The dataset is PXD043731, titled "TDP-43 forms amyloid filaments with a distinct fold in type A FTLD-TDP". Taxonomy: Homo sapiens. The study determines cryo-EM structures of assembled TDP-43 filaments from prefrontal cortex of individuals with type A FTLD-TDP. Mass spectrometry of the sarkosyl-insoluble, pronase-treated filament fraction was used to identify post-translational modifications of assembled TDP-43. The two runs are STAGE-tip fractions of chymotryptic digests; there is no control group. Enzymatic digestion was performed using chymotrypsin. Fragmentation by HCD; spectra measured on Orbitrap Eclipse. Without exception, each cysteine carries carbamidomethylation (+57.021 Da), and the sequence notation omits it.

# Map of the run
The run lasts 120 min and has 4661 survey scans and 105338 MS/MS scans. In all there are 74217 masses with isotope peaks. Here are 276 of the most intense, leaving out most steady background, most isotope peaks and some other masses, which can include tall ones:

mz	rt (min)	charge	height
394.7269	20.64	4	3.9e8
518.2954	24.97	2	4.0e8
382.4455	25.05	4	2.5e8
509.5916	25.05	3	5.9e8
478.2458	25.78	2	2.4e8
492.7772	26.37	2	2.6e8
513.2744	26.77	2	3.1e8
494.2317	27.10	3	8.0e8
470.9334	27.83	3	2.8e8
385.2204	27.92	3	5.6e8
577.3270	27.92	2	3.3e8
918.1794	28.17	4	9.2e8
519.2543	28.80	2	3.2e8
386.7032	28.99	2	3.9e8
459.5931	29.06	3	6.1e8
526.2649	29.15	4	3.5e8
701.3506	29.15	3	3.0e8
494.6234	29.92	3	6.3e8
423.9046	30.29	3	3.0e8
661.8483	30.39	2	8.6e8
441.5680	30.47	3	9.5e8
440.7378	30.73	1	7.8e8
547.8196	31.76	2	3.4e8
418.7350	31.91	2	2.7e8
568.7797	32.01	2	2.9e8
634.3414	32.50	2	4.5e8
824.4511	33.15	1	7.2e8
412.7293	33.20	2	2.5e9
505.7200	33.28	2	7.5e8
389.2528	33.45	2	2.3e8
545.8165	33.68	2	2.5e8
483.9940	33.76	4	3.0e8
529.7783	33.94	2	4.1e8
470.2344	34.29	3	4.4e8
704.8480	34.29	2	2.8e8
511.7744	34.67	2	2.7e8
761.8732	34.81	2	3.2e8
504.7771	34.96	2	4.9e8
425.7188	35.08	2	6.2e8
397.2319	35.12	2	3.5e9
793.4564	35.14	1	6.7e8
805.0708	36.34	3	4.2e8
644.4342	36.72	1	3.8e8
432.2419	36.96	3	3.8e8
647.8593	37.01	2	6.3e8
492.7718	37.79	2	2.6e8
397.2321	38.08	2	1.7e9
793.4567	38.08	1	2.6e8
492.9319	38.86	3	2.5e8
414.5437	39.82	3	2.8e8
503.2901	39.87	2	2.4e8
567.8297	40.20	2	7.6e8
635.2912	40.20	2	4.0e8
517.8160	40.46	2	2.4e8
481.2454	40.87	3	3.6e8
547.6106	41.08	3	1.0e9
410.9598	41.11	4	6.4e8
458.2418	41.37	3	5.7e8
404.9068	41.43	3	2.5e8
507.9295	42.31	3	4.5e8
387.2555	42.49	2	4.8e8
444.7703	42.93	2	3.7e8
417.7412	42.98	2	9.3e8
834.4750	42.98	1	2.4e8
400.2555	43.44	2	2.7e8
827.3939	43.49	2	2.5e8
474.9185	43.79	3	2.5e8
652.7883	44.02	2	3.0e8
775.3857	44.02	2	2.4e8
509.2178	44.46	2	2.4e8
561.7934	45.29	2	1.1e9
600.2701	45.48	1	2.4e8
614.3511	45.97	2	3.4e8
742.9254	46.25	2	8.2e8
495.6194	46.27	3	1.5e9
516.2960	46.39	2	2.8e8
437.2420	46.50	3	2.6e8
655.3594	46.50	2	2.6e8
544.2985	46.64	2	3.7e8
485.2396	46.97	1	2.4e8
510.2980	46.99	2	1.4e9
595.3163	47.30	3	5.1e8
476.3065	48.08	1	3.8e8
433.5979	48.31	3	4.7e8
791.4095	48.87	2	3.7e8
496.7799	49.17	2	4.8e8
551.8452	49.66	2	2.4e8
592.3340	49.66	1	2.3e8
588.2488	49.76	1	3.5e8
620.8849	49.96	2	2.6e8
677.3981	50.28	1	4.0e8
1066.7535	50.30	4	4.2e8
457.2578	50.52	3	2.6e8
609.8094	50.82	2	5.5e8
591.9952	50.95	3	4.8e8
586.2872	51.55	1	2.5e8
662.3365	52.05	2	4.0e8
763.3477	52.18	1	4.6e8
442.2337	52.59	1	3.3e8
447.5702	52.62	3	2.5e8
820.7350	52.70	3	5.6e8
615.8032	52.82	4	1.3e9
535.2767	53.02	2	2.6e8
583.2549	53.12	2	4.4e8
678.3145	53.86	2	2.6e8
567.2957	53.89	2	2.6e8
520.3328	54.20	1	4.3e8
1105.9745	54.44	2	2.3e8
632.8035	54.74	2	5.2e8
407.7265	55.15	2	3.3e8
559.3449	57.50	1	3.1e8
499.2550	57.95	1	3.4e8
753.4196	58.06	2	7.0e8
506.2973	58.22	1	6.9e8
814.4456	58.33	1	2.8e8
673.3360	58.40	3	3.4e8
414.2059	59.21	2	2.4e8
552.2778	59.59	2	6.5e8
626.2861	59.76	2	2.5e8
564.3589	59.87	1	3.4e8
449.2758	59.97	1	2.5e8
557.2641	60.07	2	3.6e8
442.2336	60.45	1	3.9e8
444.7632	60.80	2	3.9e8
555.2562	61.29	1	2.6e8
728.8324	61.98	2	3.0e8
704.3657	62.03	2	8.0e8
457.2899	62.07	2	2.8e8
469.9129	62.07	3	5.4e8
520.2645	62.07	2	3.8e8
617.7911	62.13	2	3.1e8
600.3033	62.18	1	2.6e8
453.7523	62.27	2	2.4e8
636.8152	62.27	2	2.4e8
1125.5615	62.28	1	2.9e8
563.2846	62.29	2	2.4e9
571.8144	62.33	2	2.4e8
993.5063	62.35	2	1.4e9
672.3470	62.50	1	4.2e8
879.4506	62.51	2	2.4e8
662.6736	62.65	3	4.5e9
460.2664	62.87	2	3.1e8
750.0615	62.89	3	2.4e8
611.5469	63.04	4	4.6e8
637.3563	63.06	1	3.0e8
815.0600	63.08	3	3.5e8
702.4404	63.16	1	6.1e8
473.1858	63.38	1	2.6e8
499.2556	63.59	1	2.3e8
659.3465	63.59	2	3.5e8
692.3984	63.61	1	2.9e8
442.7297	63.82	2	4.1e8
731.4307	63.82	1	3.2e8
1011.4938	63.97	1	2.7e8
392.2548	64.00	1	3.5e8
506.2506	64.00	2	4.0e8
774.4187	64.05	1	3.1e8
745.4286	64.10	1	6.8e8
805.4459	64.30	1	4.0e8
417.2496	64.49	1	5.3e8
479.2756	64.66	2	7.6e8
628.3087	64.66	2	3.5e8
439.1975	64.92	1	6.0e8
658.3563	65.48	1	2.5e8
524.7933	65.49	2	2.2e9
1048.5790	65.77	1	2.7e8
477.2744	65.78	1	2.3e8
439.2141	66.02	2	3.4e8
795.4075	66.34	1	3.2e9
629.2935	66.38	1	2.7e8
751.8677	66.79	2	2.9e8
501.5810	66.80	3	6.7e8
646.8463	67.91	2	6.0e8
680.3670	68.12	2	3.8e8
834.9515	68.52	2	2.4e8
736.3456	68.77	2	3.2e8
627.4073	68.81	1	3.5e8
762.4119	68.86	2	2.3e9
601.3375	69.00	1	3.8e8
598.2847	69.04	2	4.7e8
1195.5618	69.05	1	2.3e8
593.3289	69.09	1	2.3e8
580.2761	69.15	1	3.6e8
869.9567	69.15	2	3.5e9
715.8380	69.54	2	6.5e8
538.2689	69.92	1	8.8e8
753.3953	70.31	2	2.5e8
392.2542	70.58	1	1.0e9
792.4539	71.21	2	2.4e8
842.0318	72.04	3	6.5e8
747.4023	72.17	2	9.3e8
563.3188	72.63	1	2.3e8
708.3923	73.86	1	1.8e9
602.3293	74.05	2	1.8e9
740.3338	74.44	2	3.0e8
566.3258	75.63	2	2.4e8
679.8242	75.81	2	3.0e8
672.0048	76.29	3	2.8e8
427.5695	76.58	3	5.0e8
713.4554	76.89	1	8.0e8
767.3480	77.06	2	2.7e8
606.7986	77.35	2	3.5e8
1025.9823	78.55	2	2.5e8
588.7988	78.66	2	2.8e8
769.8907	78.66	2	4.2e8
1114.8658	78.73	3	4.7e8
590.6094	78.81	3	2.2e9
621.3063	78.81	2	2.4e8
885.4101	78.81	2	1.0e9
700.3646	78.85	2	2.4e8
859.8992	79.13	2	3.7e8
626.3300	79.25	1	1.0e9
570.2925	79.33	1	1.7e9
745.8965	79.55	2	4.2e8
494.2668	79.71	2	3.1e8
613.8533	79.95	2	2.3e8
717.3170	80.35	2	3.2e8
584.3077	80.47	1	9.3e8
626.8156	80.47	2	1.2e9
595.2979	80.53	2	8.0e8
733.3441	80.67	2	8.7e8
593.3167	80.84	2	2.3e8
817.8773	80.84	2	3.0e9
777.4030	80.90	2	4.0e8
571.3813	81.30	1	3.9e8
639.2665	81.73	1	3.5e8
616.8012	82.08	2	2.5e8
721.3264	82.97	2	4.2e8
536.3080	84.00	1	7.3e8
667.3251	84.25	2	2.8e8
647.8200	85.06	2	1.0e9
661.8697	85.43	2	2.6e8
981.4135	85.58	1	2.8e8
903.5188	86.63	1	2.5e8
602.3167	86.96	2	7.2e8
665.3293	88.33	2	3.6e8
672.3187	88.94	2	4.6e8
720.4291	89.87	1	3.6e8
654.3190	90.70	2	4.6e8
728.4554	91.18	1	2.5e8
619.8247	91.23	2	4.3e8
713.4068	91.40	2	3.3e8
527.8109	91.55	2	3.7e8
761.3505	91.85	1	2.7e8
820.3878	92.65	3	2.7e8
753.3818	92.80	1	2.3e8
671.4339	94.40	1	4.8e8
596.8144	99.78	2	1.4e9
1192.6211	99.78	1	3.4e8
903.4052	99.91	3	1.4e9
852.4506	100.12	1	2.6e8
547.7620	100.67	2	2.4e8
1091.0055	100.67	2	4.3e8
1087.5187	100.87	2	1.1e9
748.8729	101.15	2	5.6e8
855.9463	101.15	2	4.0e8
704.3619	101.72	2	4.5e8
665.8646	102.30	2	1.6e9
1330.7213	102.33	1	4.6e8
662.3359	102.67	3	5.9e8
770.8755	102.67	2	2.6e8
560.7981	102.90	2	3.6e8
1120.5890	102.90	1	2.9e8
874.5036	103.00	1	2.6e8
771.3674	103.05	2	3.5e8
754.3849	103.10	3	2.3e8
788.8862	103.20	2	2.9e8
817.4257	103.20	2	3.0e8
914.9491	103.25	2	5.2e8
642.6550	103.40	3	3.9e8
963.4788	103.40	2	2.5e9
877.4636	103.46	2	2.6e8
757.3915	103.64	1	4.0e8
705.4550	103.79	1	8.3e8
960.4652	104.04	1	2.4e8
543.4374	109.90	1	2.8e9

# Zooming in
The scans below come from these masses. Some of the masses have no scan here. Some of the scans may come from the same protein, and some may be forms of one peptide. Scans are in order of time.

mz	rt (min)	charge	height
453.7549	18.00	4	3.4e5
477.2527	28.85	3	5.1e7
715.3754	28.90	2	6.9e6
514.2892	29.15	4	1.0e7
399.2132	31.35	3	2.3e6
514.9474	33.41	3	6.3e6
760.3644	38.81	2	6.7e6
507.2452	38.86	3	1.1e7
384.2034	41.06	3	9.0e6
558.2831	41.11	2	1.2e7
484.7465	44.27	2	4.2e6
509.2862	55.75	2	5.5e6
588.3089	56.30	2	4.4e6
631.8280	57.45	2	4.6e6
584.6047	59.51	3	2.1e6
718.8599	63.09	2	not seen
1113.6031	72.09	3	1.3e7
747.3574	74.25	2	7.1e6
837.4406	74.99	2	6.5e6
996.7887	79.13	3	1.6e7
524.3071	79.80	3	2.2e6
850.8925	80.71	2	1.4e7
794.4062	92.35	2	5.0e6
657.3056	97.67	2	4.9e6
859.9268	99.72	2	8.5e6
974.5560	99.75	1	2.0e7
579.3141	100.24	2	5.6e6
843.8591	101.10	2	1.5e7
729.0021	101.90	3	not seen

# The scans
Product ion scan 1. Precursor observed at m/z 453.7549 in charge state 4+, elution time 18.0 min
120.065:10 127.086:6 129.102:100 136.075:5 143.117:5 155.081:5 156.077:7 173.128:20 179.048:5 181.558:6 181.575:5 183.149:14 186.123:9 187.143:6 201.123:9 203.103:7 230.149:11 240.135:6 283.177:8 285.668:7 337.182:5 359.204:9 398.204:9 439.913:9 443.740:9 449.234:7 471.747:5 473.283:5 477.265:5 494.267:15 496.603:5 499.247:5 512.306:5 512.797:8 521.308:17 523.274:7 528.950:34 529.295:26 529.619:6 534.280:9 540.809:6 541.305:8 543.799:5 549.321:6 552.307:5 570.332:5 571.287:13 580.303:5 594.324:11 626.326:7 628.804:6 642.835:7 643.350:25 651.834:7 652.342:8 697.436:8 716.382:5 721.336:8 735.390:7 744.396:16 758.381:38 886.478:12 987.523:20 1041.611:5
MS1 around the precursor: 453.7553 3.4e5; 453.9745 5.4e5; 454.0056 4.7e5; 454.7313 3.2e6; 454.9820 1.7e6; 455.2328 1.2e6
Possible sequences:
1) KVPGKDTVTKDNGIRPS: 99%
Protein: Trifunctional enzyme subunit beta, mitochondrial (HADHB, P55084)
Ion assignments:
203.10 → y2
359.20 → y3
643.35 → y6
758.38 → y7
886.48 → y8
443.74 → y8^2+
987.52 → y9
494.27 → y9^2+
543.80 → y10^2+
594.32 → y11^2+
651.83 → y12^2+
744.40 → y14^2+
496.60 → y14^3+
528.95 → y15^3+
626.33 → y6-NH3
642.84 → y12-H2O^2+
735.39 → y14-H2O^2+
283.18 → int PGK
398.20 → int PGKD
652.34 → y12^2+ isotope

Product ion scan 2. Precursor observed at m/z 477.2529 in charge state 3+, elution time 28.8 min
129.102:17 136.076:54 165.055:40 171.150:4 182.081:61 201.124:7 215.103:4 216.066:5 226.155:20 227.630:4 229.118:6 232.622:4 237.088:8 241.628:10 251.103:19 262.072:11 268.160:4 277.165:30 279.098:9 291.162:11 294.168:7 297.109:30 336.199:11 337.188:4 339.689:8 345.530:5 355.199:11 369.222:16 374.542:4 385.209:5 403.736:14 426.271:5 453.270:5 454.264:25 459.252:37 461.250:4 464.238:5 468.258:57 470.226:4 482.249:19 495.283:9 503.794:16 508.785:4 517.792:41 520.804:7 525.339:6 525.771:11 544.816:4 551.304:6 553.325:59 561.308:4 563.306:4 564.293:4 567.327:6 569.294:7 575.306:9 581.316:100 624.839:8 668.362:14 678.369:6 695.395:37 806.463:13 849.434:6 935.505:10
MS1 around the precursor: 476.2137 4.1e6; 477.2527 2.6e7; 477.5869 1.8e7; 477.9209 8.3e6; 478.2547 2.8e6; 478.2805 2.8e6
Possible sequences:
1) HRTSVPKEVVDY: 99%
Protein: Trifunctional enzyme subunit beta, mitochondrial (HADHB, P55084)
Ion assignments:
182.08 → y1
297.11 → y2
849.43 → y7
294.17 → b2
482.25 → b4
241.63 → b4^2+
581.32 → b5
291.16 → b5^2+
678.37 → b6
339.69 → b6^2+
806.46 → b7
403.74 → b7^2+
935.51 → b8
468.26 → b8^2+
517.79 → b9^2+
567.33 → b10^2+
624.84 → b11^2+
279.10 → y2-H2O
464.24 → b4-H2O
232.62 → b4-H2O^2+
563.31 → b5-H2O
564.29 → b5-NH3
459.25 → b8-H2O^2+
508.79 → b9-H2O^2+
553.33 → a5
201.12 → int EV-CO
215.10 → int VD
226.16 → int PK
229.12 → int EV
337.19 → int PKE-H2O
355.20 → int PKE
385.21 → int TSVP
454.26 → int VPKE
668.36 → int PKEVVD
136.08 → imm Y

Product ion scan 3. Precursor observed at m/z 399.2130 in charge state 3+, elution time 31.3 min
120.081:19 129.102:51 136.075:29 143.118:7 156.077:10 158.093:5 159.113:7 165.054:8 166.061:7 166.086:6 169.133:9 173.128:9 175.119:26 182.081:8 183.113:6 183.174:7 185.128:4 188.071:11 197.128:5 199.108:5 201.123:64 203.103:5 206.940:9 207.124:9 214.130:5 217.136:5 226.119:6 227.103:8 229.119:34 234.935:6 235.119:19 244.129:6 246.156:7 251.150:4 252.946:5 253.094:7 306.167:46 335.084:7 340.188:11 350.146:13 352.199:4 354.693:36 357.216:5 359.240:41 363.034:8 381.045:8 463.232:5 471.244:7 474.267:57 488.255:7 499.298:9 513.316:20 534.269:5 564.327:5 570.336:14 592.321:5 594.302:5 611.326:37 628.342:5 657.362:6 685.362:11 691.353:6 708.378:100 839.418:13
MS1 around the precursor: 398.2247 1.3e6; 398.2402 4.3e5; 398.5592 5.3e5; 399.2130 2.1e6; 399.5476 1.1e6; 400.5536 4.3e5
Possible sequences:
1) KDLMPHDLAR: 99%
Protein: Trifunctional enzyme subunit beta, mitochondrial (HADHB, P55084)
Ion assignments:
175.12 → y1
246.16 → y2
359.24 → y3
474.27 → y4
611.33 → y5
306.17 → y5^2+
708.38 → y6
354.69 → y6^2+
839.42 → y7
534.27 → y9^2+
244.13 → b2
357.22 → b3
488.26 → b4
158.09 → y1-NH3
594.30 → y5-NH3
691.35 → y6-NH3
226.12 → b2-H2O
227.10 → b2-NH3
340.19 → b3-NH3
185.13 → int LA
201.12 → int DL-CO
207.12 → int PH-CO
229.12 → int DL
235.12 → int PH
253.09 → int HD
350.15 → int PHD
463.23 → int PHDL

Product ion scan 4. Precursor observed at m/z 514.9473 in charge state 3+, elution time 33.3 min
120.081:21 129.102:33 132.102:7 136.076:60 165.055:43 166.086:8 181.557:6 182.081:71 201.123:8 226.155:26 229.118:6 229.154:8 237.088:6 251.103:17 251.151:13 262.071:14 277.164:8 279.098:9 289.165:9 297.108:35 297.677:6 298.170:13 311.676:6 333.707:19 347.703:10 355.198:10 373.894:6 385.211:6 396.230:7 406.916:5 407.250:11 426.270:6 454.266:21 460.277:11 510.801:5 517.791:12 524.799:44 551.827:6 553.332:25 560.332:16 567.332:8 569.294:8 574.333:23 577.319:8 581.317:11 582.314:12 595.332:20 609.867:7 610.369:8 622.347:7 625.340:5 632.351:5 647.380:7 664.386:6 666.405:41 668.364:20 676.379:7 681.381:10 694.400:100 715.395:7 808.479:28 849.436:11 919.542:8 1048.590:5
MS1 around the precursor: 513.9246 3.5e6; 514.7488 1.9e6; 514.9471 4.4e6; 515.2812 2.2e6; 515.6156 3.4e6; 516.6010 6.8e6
Against scan 2, the neutral mass is about 113.08 Da heavier. Recurring here: that scan's y1, y2 and y7. Moved by the same mass, divided by the ion's charge: that scan's b2 to 407.25 (b3 here), b4 to 595.33 (b5 here), b4^2+ to 298.17 (b5^2+ here), b5 to 694.40 (b6 here), b5^2+ to 347.70 (b6^2+ here).
Possible sequences:
1) LHRTSVPKEVVDY: 99%
Protein: Trifunctional enzyme subunit beta, mitochondrial (HADHB, P55084)
Ion assignments:
182.08 → y1
297.11 → y2
849.44 → y7
251.15 → b2
407.25 → b3
595.33 → b5
298.17 → b5^2+
694.40 → b6
347.70 → b6^2+
396.23 → b7^2+
919.54 → b8
460.28 → b8^2+
1048.59 → b9
524.80 → b9^2+
574.33 → b10^2+
681.38 → b12^2+
279.10 → y2-H2O
577.32 → b5-H2O
289.17 → b5-H2O^2+
567.33 → a5
666.41 → a6
201.12 → int EV-CO
226.16 → int PK
229.12 → int EV
355.20 → int PKE
385.21 → int TSVP
454.27 → int VPKE
553.33 → int PKEVV
668.36 → int PKEVVD
136.08 → imm Y

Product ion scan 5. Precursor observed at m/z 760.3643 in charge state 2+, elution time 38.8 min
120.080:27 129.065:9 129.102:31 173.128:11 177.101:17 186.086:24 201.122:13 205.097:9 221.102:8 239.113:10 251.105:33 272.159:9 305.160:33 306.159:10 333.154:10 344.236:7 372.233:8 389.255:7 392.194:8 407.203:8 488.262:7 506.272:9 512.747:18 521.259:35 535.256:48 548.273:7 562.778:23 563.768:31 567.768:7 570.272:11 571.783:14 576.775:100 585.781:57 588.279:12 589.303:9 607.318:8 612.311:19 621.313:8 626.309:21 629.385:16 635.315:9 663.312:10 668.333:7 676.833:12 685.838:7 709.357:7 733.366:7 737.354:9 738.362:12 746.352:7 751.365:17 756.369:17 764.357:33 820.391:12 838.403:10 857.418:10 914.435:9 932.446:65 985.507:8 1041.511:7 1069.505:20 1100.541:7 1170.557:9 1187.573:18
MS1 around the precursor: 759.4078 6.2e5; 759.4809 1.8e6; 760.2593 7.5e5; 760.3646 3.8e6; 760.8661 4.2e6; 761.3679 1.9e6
Possible sequences:
1) GAGFSDKTPAHTVTM: 99%
Protein: Trifunctional enzyme subunit beta, mitochondrial (HADHB, P55084)
Ion assignments:
251.11 → y2
588.28 → y5
756.37 → y7
857.42 → y8
985.51 → y9
1100.54 → y10
1187.57 → y11
129.07 → b2
186.09 → b3
333.15 → b4
663.31 → b7
764.36 → b8
932.45 → b10
1069.51 → b11
535.26 → b11^2+
1170.56 → b12
585.78 → b12^2+
635.32 → b13^2+
685.84 → b14^2+
570.27 → y5-H2O
738.36 → y7-H2O
746.35 → b8-H2O
914.44 → b10-H2O
576.78 → b12-H2O^2+
626.31 → b13-H2O^2+
676.83 → b14-H2O^2+
305.16 → a4
1041.51 → a11
751.37 → precursor-H2O^2+
173.13 → int TV-CO
177.10 → int GF-CO
201.12 → int TV
205.10 → int GF
221.10 → int HT-H2O
239.11 → int HT
306.16 → int PAH
407.20 → int TPAH
506.27 → int PAHTV
607.32 → int PAHTVT
120.08 → imm F

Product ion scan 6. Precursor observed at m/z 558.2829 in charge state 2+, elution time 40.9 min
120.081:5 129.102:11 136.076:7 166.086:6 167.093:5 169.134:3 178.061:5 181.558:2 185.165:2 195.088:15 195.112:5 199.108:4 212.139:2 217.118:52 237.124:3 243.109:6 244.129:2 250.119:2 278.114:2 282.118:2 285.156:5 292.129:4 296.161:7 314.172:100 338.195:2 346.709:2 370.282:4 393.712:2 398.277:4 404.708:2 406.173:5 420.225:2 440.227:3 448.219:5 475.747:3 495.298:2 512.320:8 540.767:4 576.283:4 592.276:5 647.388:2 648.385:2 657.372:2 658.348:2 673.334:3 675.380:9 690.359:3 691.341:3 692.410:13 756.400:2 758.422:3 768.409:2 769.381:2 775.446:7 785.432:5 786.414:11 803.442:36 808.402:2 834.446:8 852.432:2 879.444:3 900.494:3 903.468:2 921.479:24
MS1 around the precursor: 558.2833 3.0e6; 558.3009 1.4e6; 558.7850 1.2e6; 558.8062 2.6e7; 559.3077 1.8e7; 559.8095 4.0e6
Possible sequences:
1) GHSADRLAAAF: 99%
Protein: Trifunctional enzyme subunit beta, mitochondrial (HADHB, P55084)
Ion assignments:
166.09 → y1
237.12 → y2
648.39 → y6
834.45 → y8
921.48 → y9
195.09 → b2
282.12 → b3
808.40 → b8
404.71 → b8^2+
879.44 → b9
440.23 → b9^2+
475.75 → b10^2+
903.47 → y9-H2O
167.09 → a2
120.08 → imm F

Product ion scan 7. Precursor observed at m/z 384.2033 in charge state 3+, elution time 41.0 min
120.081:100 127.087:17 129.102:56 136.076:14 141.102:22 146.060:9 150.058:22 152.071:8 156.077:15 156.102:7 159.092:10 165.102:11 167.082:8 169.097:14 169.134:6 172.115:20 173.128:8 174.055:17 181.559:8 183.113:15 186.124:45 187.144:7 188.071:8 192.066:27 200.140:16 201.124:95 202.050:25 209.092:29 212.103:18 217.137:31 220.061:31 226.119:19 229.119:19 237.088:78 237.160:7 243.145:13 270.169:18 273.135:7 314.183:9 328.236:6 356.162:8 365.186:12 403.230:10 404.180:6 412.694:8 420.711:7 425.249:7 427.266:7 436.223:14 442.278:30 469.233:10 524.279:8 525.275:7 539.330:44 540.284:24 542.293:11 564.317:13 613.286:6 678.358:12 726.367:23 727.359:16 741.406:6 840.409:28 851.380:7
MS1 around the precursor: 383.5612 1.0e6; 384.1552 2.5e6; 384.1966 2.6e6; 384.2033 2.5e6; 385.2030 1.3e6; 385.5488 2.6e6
Possible sequences:
1) MLDLNKAKSM: 90%
Protein: Trifunctional enzyme subunit beta, mitochondrial (HADHB, P55084)
Ion assignments:
150.06 → y1
237.09 → y2
365.19 → y3
436.22 → y4
564.32 → y5
678.36 → y6
217.14 → a2

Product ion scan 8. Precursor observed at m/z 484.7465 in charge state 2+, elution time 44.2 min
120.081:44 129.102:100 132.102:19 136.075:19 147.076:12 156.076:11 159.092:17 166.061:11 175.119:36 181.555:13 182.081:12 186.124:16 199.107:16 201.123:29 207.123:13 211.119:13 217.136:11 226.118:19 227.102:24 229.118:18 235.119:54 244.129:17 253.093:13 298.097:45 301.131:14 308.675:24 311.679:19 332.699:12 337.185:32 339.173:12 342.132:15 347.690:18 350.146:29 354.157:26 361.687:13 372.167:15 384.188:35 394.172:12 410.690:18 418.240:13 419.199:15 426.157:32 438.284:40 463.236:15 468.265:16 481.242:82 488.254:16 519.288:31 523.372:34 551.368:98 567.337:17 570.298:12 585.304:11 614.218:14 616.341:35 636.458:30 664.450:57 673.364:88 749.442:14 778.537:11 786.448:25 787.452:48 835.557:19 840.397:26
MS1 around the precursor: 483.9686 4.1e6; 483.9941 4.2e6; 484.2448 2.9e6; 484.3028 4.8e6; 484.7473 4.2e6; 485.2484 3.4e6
Relative to scan 3, this peptide measures about 227.14 Da lighter. The peaks in common include that scan's b2 and b4. Shifted by that mass: that scan's y3 to 132.10 (y1 here), y5 to 384.19 (y3 here), y6 to 481.24 (y4 here).
Possible sequences:
1) KDLMPHDL: 99%
Protein: Trifunctional enzyme subunit beta, mitochondrial (HADHB, P55084)
Ion assignments:
132.10 → y1
384.19 → y3
481.24 → y4
840.40 → y7
244.13 → b2
488.25 → b4
585.30 → b5
361.69 → b6^2+
419.20 → b7^2+
229.12 → y2-H2O
463.24 → y4-H2O
226.12 → b2-H2O
227.10 → b2-NH3
410.69 → b7-NH3^2+

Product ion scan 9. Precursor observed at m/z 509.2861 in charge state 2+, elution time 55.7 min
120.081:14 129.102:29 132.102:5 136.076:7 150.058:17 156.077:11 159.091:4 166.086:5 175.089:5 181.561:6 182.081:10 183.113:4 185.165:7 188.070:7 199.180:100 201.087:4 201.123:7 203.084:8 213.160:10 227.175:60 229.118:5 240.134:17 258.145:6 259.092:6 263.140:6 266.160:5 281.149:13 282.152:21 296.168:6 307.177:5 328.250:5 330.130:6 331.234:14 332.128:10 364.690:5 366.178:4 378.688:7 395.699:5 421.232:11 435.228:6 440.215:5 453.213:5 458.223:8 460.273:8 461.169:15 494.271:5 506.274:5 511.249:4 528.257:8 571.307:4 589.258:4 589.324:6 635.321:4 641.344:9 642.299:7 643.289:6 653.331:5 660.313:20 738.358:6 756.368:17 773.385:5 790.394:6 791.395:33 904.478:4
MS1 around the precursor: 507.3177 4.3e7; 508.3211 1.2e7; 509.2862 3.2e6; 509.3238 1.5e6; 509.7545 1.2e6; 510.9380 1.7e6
Possible sequences:
1) LIMAEEKAL: 99%
Protein: Trifunctional enzyme subunit beta, mitochondrial (HADHB, P55084)
Ion assignments:
132.10 → y1
331.23 → y3
460.27 → y4
589.32 → y5
791.40 → y7
904.48 → y8
227.18 → b2
571.31 → y5-H2O
773.39 → y7-H2O
435.23 → b8-NH3^2+
199.18 → a2
330.13 → int AEE
332.13 → int MAE
458.22 → int AEEK
461.17 → int MAEE

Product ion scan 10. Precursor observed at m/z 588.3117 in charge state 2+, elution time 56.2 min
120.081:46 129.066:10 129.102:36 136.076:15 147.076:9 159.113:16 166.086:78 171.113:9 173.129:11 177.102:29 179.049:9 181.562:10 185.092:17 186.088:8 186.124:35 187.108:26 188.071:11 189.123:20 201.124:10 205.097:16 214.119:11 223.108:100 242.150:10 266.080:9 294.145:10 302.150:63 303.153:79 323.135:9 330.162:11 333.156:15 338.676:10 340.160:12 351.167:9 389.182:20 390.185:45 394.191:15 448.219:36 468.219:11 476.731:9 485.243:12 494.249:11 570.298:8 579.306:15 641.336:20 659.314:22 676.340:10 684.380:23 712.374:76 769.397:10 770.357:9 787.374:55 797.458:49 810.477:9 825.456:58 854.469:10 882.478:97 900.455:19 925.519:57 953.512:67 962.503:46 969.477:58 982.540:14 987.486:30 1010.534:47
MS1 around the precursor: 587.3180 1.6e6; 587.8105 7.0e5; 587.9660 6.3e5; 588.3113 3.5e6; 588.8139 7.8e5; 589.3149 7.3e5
Possible sequences:
1) NVAREAALGAGF: 99%
Protein: Trifunctional enzyme subunit beta, mitochondrial (HADHB, P55084)
Ion assignments:
166.09 → y1
223.11 → y2
294.15 → y3
351.17 → y4
962.50 → y10
214.12 → b2
570.30 → b5
641.34 → b6
712.37 → b7
825.46 → b8
882.48 → b9
953.51 → b10
1010.53 → b11
205.10 → y2-H2O
333.16 → y4-H2O
186.12 → a2
684.38 → a7
797.46 → a8
925.52 → a10
982.54 → a11
579.31 → precursor-H2O^2+
129.07 → int GA
171.11 → int VA
186.09 → int GAG
242.15 → int ALG
120.08 → imm F

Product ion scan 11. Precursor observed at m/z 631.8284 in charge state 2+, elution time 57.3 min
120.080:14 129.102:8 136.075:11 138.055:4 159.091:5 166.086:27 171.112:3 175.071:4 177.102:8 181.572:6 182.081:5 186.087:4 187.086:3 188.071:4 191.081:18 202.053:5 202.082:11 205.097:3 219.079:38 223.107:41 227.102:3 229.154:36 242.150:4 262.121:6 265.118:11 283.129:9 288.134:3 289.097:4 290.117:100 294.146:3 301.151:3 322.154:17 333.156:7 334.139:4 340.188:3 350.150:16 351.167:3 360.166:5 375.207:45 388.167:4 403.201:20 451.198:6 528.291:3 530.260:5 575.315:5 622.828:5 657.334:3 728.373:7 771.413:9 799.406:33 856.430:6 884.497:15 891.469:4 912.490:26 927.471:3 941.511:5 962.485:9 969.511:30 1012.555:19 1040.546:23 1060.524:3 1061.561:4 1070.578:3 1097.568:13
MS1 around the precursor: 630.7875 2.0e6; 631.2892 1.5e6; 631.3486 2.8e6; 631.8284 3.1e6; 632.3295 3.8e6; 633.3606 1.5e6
Relative to scan 10, this peptide measures about 87.03 Da heavier. Recurring here: scan 10's y1, y2, y3 and y4. Moved by the same mass: scan 10's b2 to 301.15 (b3 here), b5 to 657.33 (b6 here), b6 to 728.37 (b7 here), b7 to 799.41 (b8 here), b8 to 912.49 (b9 here).
Possible sequences:
1) SNVAREAALGAGF: 99%
Protein: Trifunctional enzyme subunit beta, mitochondrial (HADHB, P55084)
Ion assignments:
166.09 → y1
223.11 → y2
294.15 → y3
351.17 → y4
891.47 → y9
202.08 → b2
301.15 → b3
528.29 → b5
657.33 → b6
728.37 → b7
799.41 → b8
912.49 → b9
969.51 → b10
1040.55 → b11
1097.57 → b12
205.10 → y2-H2O
333.16 → y4-H2O
771.41 → a8
884.50 → a9
941.51 → a10
1012.56 → a11
622.83 → precursor-H2O^2+
186.09 → int GAG
242.15 → int ALG
120.08 → imm F

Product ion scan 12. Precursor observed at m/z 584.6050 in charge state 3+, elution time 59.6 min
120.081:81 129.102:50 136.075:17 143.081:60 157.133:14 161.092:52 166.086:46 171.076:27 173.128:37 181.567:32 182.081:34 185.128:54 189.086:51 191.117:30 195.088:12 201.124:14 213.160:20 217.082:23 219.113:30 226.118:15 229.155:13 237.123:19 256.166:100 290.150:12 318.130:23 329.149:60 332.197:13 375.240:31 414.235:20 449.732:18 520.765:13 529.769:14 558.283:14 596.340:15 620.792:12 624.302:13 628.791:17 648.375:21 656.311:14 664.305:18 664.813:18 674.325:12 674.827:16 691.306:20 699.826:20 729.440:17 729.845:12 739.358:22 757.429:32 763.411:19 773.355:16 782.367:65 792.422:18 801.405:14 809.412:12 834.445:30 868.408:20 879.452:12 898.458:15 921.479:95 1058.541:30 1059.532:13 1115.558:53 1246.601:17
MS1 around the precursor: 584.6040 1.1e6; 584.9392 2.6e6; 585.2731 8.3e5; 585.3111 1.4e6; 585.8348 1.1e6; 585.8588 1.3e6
Against scan 6, this peptide measures about 636.24 Da heavier. Recurring here: scan 6's y1, y2, y6, y8 and y9.
Possible sequences:
1) STSETMGHSADRLAAAF: 99%
Protein: Trifunctional enzyme subunit beta, mitochondrial (HADHB, P55084)
Ion assignments:
166.09 → y1
237.12 → y2
648.38 → y6
763.41 → y7
834.45 → y8
921.48 → y9
1058.54 → y10
529.77 → y10^2+
1115.56 → y11
558.28 → y11^2+
1246.60 → y12
674.33 → y13^2+
782.37 → y15^2+
189.09 → b2
219.11 → y2-H2O
290.15 → y3-H2O
520.77 → y10-H2O^2+
729.85 → y14-H2O^2+
773.36 → y15-H2O^2+
171.08 → b2-H2O
161.09 → a2
256.17 → int LAA
318.13 → int TSE
120.08 → imm F
674.83 → y13^2+ isotope

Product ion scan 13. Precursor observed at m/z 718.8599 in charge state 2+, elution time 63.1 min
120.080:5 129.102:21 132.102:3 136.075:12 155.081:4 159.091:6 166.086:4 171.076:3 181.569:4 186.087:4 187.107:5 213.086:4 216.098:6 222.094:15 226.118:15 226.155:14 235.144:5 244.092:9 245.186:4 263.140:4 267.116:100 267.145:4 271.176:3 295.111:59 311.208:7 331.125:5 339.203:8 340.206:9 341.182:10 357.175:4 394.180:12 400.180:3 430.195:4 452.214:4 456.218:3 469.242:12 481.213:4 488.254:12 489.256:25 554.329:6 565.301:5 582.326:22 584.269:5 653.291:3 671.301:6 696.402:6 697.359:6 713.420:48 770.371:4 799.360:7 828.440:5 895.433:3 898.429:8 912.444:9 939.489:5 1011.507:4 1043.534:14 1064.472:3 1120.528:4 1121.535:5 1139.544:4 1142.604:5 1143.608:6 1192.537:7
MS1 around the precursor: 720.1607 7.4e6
Possible sequences:
1) MYVSQDPKDQLL: 99%
Protein: Trifunctional enzyme subunit beta, mitochondrial (HADHB, P55084)
Ion assignments:
132.10 → y1
245.19 → y2
713.42 → y6
828.44 → y7
1043.53 → y9
1142.60 → y10
295.11 → b2
394.18 → b3
481.21 → b4
1064.47 → b9
1192.54 → b10
267.12 → a2
187.11 → int VS
213.09 → int DP
216.10 → int SQ
226.16 → int PK
235.14 → int YV-CO
244.09 → int QD
263.14 → int YV
331.13 → int SQD
341.18 → int DPK
357.18 → int DQL
430.20 → int VSQD
469.24 → int QDPK
582.33 → int PKDQL
136.08 → imm Y
1143.61 → y10 isotope

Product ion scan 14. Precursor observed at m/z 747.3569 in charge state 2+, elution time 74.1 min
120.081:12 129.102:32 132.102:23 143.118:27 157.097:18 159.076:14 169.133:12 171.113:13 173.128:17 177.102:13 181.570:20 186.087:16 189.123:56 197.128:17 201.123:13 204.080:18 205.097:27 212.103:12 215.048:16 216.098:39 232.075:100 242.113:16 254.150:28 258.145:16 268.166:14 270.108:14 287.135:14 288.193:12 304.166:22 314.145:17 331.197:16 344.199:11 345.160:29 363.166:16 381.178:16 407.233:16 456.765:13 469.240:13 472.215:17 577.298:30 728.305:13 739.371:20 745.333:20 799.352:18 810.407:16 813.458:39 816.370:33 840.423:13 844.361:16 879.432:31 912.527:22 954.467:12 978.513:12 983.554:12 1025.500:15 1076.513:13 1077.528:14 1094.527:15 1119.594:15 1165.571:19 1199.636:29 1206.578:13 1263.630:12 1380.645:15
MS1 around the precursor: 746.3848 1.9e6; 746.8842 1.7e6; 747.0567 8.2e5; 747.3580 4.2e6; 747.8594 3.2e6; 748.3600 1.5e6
Possible sequences:
1) ACISANQAMTTGVGL: 99%
Protein: Trifunctional enzyme subunit beta, mitochondrial (HADHB, P55084)
Ion assignments:
132.10 → y1
189.12 → y2
288.19 → y3
232.08 → b2
345.16 → b3
745.33 → b7
816.37 → b8
171.11 → y2-H2O
728.31 → b7-NH3
799.35 → b8-NH3
204.08 → a2
258.15 → int TGV
314.15 → int ANQ

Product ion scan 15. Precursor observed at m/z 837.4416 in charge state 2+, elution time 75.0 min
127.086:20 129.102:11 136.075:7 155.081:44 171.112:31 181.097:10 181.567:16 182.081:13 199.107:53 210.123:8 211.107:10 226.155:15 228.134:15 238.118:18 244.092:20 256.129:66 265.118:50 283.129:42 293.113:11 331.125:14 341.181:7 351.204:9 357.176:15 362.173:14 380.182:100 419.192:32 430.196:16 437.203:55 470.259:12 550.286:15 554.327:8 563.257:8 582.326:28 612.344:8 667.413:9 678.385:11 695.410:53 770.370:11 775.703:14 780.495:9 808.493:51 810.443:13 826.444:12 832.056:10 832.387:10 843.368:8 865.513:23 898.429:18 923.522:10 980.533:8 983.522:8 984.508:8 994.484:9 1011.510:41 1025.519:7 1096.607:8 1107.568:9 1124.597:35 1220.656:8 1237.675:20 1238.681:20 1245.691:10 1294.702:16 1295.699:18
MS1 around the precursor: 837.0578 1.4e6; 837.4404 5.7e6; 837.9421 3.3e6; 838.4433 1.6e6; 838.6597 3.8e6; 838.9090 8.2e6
Possible sequences:
1) VSQDPKDQLLLGPTY: 98%
Protein: Trifunctional enzyme subunit beta, mitochondrial (HADHB, P55084)
Ion assignments:
182.08 → y1
283.13 → y2
380.18 → y3
437.20 → y4
550.29 → y5
430.20 → b4
770.37 → b7
898.43 → b8
1011.51 → b9
1124.60 → b10
1237.68 → b11
1294.70 → b12
265.12 → y2-H2O
362.17 → y3-H2O
419.19 → y4-H2O
994.48 → b9-NH3
1107.57 → b10-NH3
1220.66 → b11-NH3
983.52 → a9
1096.61 → a10
238.12 → int GPT-H2O
256.13 → int GPT
331.13 → int SQD
341.18 → int DPK
357.18 → int DQL
470.26 → int DQLL
582.33 → int PKDQL
695.41 → int PKDQLL
136.08 → imm Y
1238.68 → b11 isotope
1295.70 → b12 isotope

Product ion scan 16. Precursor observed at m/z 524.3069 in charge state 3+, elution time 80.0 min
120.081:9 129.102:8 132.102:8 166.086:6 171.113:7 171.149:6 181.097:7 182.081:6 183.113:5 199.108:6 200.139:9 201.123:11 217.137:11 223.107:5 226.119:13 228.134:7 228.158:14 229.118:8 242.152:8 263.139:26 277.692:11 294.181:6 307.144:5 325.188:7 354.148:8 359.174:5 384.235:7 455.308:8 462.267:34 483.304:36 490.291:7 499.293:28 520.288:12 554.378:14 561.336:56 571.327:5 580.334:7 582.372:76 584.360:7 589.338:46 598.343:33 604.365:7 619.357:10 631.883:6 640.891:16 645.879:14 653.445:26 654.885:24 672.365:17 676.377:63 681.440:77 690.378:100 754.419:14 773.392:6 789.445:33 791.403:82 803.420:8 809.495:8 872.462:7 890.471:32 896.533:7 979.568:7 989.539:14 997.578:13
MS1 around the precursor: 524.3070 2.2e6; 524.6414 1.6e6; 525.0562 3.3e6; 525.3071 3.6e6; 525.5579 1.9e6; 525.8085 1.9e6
Possible sequences:
1) IRNVVVVDGVRTPF: 99%
Protein: Trifunctional enzyme subunit beta, mitochondrial (HADHB, P55084)
Ion assignments:
166.09 → y1
263.14 → y2
520.29 → y4
619.36 → y5
676.38 → y6
791.40 → y7
890.47 → y8
989.54 → y9
384.24 → b3
483.30 → b4
242.15 → b4^2+
582.37 → b5
681.44 → b6
604.37 → b11^2+
654.89 → b12^2+
773.39 → y7-H2O
872.46 → y8-H2O
645.88 → b12-H2O^2+
455.31 → a4
554.38 → a5
653.45 → a6
171.11 → int TP-CO
181.10 → int TP-H2O
199.11 → int TP
120.08 → imm F

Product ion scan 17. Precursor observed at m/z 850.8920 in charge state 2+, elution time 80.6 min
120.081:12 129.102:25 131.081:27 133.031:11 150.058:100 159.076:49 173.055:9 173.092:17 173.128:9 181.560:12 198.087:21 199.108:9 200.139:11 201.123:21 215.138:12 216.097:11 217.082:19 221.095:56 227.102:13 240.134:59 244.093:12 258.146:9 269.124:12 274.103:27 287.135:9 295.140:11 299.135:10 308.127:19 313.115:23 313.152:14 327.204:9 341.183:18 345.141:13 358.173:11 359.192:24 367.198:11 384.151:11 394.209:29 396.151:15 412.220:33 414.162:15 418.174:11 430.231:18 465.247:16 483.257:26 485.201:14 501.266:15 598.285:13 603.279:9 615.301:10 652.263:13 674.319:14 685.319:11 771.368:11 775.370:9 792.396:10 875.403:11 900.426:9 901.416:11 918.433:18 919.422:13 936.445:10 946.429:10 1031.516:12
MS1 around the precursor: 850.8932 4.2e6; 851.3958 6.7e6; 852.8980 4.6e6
Possible sequences:
1) GTVTAANSSFLTDGASAM: 99%
Protein: Trifunctional enzyme subunit beta, mitochondrial (HADHB, P55084)
Ion assignments:
150.06 → y1
221.10 → y2
308.13 → y3
652.26 → y7
159.08 → b2
258.15 → b3
359.19 → b4
430.23 → b5
501.27 → b6
936.45 → b10
418.17 → y5-H2O
240.13 → b3-H2O
341.18 → b4-H2O
412.22 → b5-H2O
483.26 → b6-H2O
598.29 → b7-NH3
685.32 → b8-NH3
771.37 → b9-H2O
918.43 → b10-H2O
919.42 → b10-NH3
1031.52 → b11-H2O
131.08 → a2
173.06 → int DG
173.09 → int TA
173.13 → int TV-CO
198.09 → int GAS-H2O
201.12 → int TV
215.14 → int LT
216.10 → int GAS
217.08 → int TD
244.09 → int DGA
274.10 → int TDG
287.14 → int GASA
345.14 → int TDGA
358.17 → int TAAN
120.08 → imm F

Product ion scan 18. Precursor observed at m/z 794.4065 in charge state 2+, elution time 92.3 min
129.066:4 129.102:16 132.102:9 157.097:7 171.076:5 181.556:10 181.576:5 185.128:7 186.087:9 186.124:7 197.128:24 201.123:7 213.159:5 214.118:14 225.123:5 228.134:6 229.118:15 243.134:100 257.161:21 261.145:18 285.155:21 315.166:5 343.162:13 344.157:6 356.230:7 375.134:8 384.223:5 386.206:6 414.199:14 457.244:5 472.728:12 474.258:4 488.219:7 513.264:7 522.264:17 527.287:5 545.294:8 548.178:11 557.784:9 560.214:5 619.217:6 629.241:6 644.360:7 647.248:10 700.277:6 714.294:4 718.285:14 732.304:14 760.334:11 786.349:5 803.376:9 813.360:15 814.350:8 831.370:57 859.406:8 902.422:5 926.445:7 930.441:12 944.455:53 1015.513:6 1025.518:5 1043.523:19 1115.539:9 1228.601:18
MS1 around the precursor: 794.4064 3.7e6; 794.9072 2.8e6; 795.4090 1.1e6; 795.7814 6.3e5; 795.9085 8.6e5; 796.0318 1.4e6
Possible sequences:
1) IASGQCDVIVAGGVEL: 99%
Protein: Trifunctional enzyme subunit beta, mitochondrial (HADHB, P55084)
Ion assignments:
132.10 → y1
261.15 → y2
474.26 → y5
545.29 → y6
644.36 → y7
185.13 → b2
457.24 → b5
732.30 → b7
831.37 → b8
944.46 → b9
1043.52 → b10
1228.60 → b13
243.13 → y2-H2O
527.29 → y6-H2O
714.29 → b7-H2O
813.36 → b8-H2O
814.35 → b8-NH3
926.45 → b9-H2O
1025.52 → b10-H2O
803.38 → a8
129.07 → int AG
129.10 → int GV-CO
157.10 → int GV
186.09 → int GQ
201.12 → int VE-CO
213.16 → int VI
214.12 → int GGV
228.13 → int VAG
229.12 → int VE
285.16 → int VAGG
343.16 → int GGVE
344.16 → int ASGQ
375.13 → int CDV
488.22 → int CDVI

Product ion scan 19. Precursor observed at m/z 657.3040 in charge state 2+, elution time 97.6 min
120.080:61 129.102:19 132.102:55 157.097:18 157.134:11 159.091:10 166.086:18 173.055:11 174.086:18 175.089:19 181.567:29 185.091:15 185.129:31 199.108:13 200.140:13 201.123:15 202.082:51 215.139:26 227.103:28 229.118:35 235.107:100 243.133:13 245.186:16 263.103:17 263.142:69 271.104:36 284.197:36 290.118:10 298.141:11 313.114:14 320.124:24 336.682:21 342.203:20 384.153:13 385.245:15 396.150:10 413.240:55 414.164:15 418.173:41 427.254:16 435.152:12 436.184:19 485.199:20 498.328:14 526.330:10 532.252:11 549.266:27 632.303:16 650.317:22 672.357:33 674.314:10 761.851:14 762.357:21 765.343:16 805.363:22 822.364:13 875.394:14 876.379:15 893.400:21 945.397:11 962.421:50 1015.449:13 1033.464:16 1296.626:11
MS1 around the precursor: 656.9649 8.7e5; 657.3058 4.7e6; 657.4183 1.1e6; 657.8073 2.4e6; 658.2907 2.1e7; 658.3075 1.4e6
Possible sequences:
1) NSSFLTDGASAML: 99%
Protein: Trifunctional enzyme subunit beta, mitochondrial (HADHB, P55084)
Ion assignments:
132.10 → y1
263.14 → y2
202.08 → b2
436.18 → b4
549.27 → b5
650.32 → b6
765.34 → b7
822.36 → b8
893.40 → b9
271.10 → b3-H2O
418.17 → b4-H2O
632.30 → b6-H2O
875.39 → b9-H2O
876.38 → b9-NH3
962.42 → b10-H2O
1033.46 → b11-H2O
174.09 → a2
290.12 → int SAM
120.08 → imm F

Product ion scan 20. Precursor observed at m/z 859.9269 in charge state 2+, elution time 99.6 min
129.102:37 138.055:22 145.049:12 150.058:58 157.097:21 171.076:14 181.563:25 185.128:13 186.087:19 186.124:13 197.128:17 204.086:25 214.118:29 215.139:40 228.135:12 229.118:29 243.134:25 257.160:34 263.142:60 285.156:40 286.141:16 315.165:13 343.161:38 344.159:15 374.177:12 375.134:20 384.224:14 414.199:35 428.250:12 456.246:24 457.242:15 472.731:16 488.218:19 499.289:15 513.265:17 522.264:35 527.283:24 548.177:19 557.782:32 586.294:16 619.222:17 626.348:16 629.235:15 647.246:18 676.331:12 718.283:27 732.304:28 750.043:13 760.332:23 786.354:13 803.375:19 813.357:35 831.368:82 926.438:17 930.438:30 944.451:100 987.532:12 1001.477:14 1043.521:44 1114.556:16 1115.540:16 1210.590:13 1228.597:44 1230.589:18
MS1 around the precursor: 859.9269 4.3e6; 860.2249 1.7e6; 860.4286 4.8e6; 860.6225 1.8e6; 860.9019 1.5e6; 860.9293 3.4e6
Against scan 18, this peptide measures about 131.04 Da heavier. The peaks in common include scan 18's b2, b5, b7, b8, b9, b10 and b13. Shifted by that mass: that scan's y1 to 263.14 (y2 here), y6 to 676.33 (y7 here).
Possible sequences:
1) IASGQCDVIVAGGVELM: 99%
Protein: Trifunctional enzyme subunit beta, mitochondrial (HADHB, P55084)
Ion assignments:
150.06 → y1
263.14 → y2
676.33 → y7
185.13 → b2
457.24 → b5
732.30 → b7
831.37 → b8
944.45 → b9
1043.52 → b10
1114.56 → b11
1228.60 → b13
374.18 → y3-H2O
813.36 → b8-H2O
926.44 → b9-H2O
1210.59 → b13-H2O
803.38 → a8
186.09 → int AGG
214.12 → int GGV
228.14 → int VAG
285.16 → int VAGG
286.14 → int GVE
343.16 → int GGVE
344.16 → int ASGQ
375.13 → int CDV
488.22 → int CDVI

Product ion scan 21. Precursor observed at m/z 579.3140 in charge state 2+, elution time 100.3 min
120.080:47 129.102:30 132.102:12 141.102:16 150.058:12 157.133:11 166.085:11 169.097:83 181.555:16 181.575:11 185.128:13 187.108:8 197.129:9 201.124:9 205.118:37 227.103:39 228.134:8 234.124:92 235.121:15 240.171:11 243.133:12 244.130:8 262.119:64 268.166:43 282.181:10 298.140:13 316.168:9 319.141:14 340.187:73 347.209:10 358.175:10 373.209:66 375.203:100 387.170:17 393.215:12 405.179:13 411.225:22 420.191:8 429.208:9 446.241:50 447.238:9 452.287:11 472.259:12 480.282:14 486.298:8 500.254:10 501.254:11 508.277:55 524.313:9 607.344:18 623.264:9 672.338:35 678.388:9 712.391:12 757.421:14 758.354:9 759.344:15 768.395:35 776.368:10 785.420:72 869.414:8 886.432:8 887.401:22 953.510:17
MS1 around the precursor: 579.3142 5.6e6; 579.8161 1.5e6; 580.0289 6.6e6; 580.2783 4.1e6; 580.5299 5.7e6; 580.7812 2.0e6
Possible sequences:
1) NFLAPELPAVS: 99%
Protein: Trifunctional enzyme subunit beta, mitochondrial (HADHB, P55084)
Ion assignments:
205.12 → y2
373.21 → y4
486.30 → y5
712.39 → y7
262.12 → b2
375.20 → b3
446.24 → b4
672.34 → b6
785.42 → b7
953.51 → b9
187.11 → y2-H2O
358.18 → b3-NH3
768.40 → b7-NH3
234.12 → a2
347.21 → a3
757.42 → a7
141.10 → int AP-CO
157.13 → int LA-CO
169.10 → int AP
185.13 → int LA
227.10 → int PE
243.13 → int EL
268.17 → int PAV
282.18 → int LAP
298.14 → int APE
340.19 → int PEL
411.23 → int LAPE
508.28 → int PELPA
607.34 → int PELPAV
120.08 → imm F

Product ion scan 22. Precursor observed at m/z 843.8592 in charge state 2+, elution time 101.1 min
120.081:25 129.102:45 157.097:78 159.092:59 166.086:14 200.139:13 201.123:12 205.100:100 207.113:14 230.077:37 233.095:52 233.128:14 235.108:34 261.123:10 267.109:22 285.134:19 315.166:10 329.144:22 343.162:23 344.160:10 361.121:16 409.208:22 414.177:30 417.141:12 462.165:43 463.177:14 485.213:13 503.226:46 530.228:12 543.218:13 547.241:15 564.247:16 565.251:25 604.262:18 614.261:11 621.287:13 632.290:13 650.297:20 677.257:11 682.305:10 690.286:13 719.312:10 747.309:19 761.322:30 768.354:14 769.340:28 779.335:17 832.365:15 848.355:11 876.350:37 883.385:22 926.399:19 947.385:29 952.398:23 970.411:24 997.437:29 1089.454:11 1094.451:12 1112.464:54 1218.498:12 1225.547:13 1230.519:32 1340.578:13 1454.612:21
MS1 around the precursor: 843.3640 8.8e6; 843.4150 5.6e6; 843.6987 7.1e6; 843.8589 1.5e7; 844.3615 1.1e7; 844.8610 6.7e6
Possible sequences:
1) TMNDIDAFEFHEAF: 99%
Protein: Trifunctional enzyme subunit beta, mitochondrial (HADHB, P55084)
Ion assignments:
166.09 → y1
503.23 → y4
650.30 → y5
779.34 → y6
926.40 → y7
997.44 → y8
1112.46 → y9
1225.55 → y10
1340.58 → y11
1454.61 → y12
233.10 → b2
462.17 → b4
690.29 → b6
761.32 → b7
485.21 → y4-H2O
632.29 → y5-H2O
1094.45 → y9-H2O
719.31 → y12-NH3^2+
205.10 → a2
343.16 → int NDI
414.18 → int EFH
543.22 → int EFHE
120.08 → imm F

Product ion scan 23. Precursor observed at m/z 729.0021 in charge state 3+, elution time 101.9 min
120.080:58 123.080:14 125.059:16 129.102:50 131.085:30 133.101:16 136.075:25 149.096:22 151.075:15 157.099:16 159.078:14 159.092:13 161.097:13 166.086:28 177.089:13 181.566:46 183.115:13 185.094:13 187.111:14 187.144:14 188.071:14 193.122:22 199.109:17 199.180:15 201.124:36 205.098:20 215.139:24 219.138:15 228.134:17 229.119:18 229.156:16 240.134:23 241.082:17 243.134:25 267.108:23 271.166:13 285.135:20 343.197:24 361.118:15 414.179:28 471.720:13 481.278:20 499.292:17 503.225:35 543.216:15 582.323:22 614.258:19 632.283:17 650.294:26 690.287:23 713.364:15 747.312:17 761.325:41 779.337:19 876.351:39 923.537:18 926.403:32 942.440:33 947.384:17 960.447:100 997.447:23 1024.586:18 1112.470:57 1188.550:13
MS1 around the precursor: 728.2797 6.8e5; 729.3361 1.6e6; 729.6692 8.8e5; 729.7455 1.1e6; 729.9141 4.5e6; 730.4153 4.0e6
Against scan 22, this peptide measures about 498.28 Da heavier. The peaks in common include scan 22's y1, y4, y5, y6, y7, y8 and y9. Moved by the same mass: that scan's b4 to 960.45 (b9 here), b6 to 1188.55 (b11 here).
Possible sequences:
1) EKAGLTMNDIDAFEFHEAF: 99%
Protein: Trifunctional enzyme subunit beta, mitochondrial (HADHB, P55084)
Ion assignments:
166.09 → y1
503.23 → y4
650.29 → y5
779.34 → y6
926.40 → y7
997.45 → y8
1112.47 → y9
499.29 → b5
960.45 → b9
1188.55 → b11
632.28 → y5-H2O
761.33 → y6-H2O
240.13 → b2-H2O
185.09 → b4-NH3^2+
481.28 → b5-H2O
582.32 → b6-H2O
713.36 → b7-H2O
942.44 → b9-H2O
471.72 → b9-H2O^2+
187.14 → int LT-CO
201.12 → int DI-CO
215.14 → int LT
229.12 → int DI
267.11 → int HE
285.14 → int FH
343.20 → int AGLT
361.12 → int MND
414.18 → int EFH
543.22 → int EFHE
120.08 → imm F

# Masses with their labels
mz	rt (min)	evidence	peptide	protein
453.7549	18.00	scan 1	KVPGKDTVTKDNGIRPS	HADHB
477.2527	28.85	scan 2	HRTSVPKEVVDY	HADHB
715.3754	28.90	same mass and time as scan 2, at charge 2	HRTSVPKEVVDY	HADHB
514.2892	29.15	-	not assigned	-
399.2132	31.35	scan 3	KDLMPHDLAR	HADHB
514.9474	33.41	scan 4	LHRTSVPKEVVDY	HADHB
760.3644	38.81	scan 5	GAGFSDKTPAHTVTM	HADHB
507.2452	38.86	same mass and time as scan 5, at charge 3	GAGFSDKTPAHTVTM	HADHB
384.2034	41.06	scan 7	MLDLNKAKSM	HADHB
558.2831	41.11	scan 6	GHSADRLAAAF	HADHB
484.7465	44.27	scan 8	KDLMPHDL	HADHB
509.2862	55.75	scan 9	LIMAEEKAL	HADHB
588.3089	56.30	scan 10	NVAREAALGAGF	HADHB
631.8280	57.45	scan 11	SNVAREAALGAGF	HADHB
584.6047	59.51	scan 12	STSETMGHSADRLAAAF	HADHB
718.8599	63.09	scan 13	MYVSQDPKDQLL	HADHB
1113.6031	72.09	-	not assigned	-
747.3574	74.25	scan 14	ACISANQAMTTGVGL	HADHB
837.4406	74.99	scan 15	VSQDPKDQLLLGPTY	HADHB
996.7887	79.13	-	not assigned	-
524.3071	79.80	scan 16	IRNVVVVDGVRTPF	HADHB
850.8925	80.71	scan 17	GTVTAANSSFLTDGASAM	HADHB
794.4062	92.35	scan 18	IASGQCDVIVAGGVEL	HADHB
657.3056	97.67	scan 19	NSSFLTDGASAML	HADHB
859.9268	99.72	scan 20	IASGQCDVIVAGGVELM	HADHB
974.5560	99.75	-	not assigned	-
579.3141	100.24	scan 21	NFLAPELPAVS	HADHB
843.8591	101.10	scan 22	TMNDIDAFEFHEAF	HADHB
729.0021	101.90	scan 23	EKAGLTMNDIDAFEFHEAF	HADHB

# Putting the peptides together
- Scans 1, 2, 3, 4, 5, 6, 7, 8, 9, 10, 11, 12, 13, 14, 15, 16, 17, 18, 19, 20, 21, 22 and 23: 23 peptides of Trifunctional enzyme subunit beta, mitochondrial (HADHB, P55084). These scans cover residues 51-64, 72-81, 88-100, 113-168, 183-192, 205-215, 218-234, 268-284, 301-327, 341-357 and 364-382 of its 474 residues.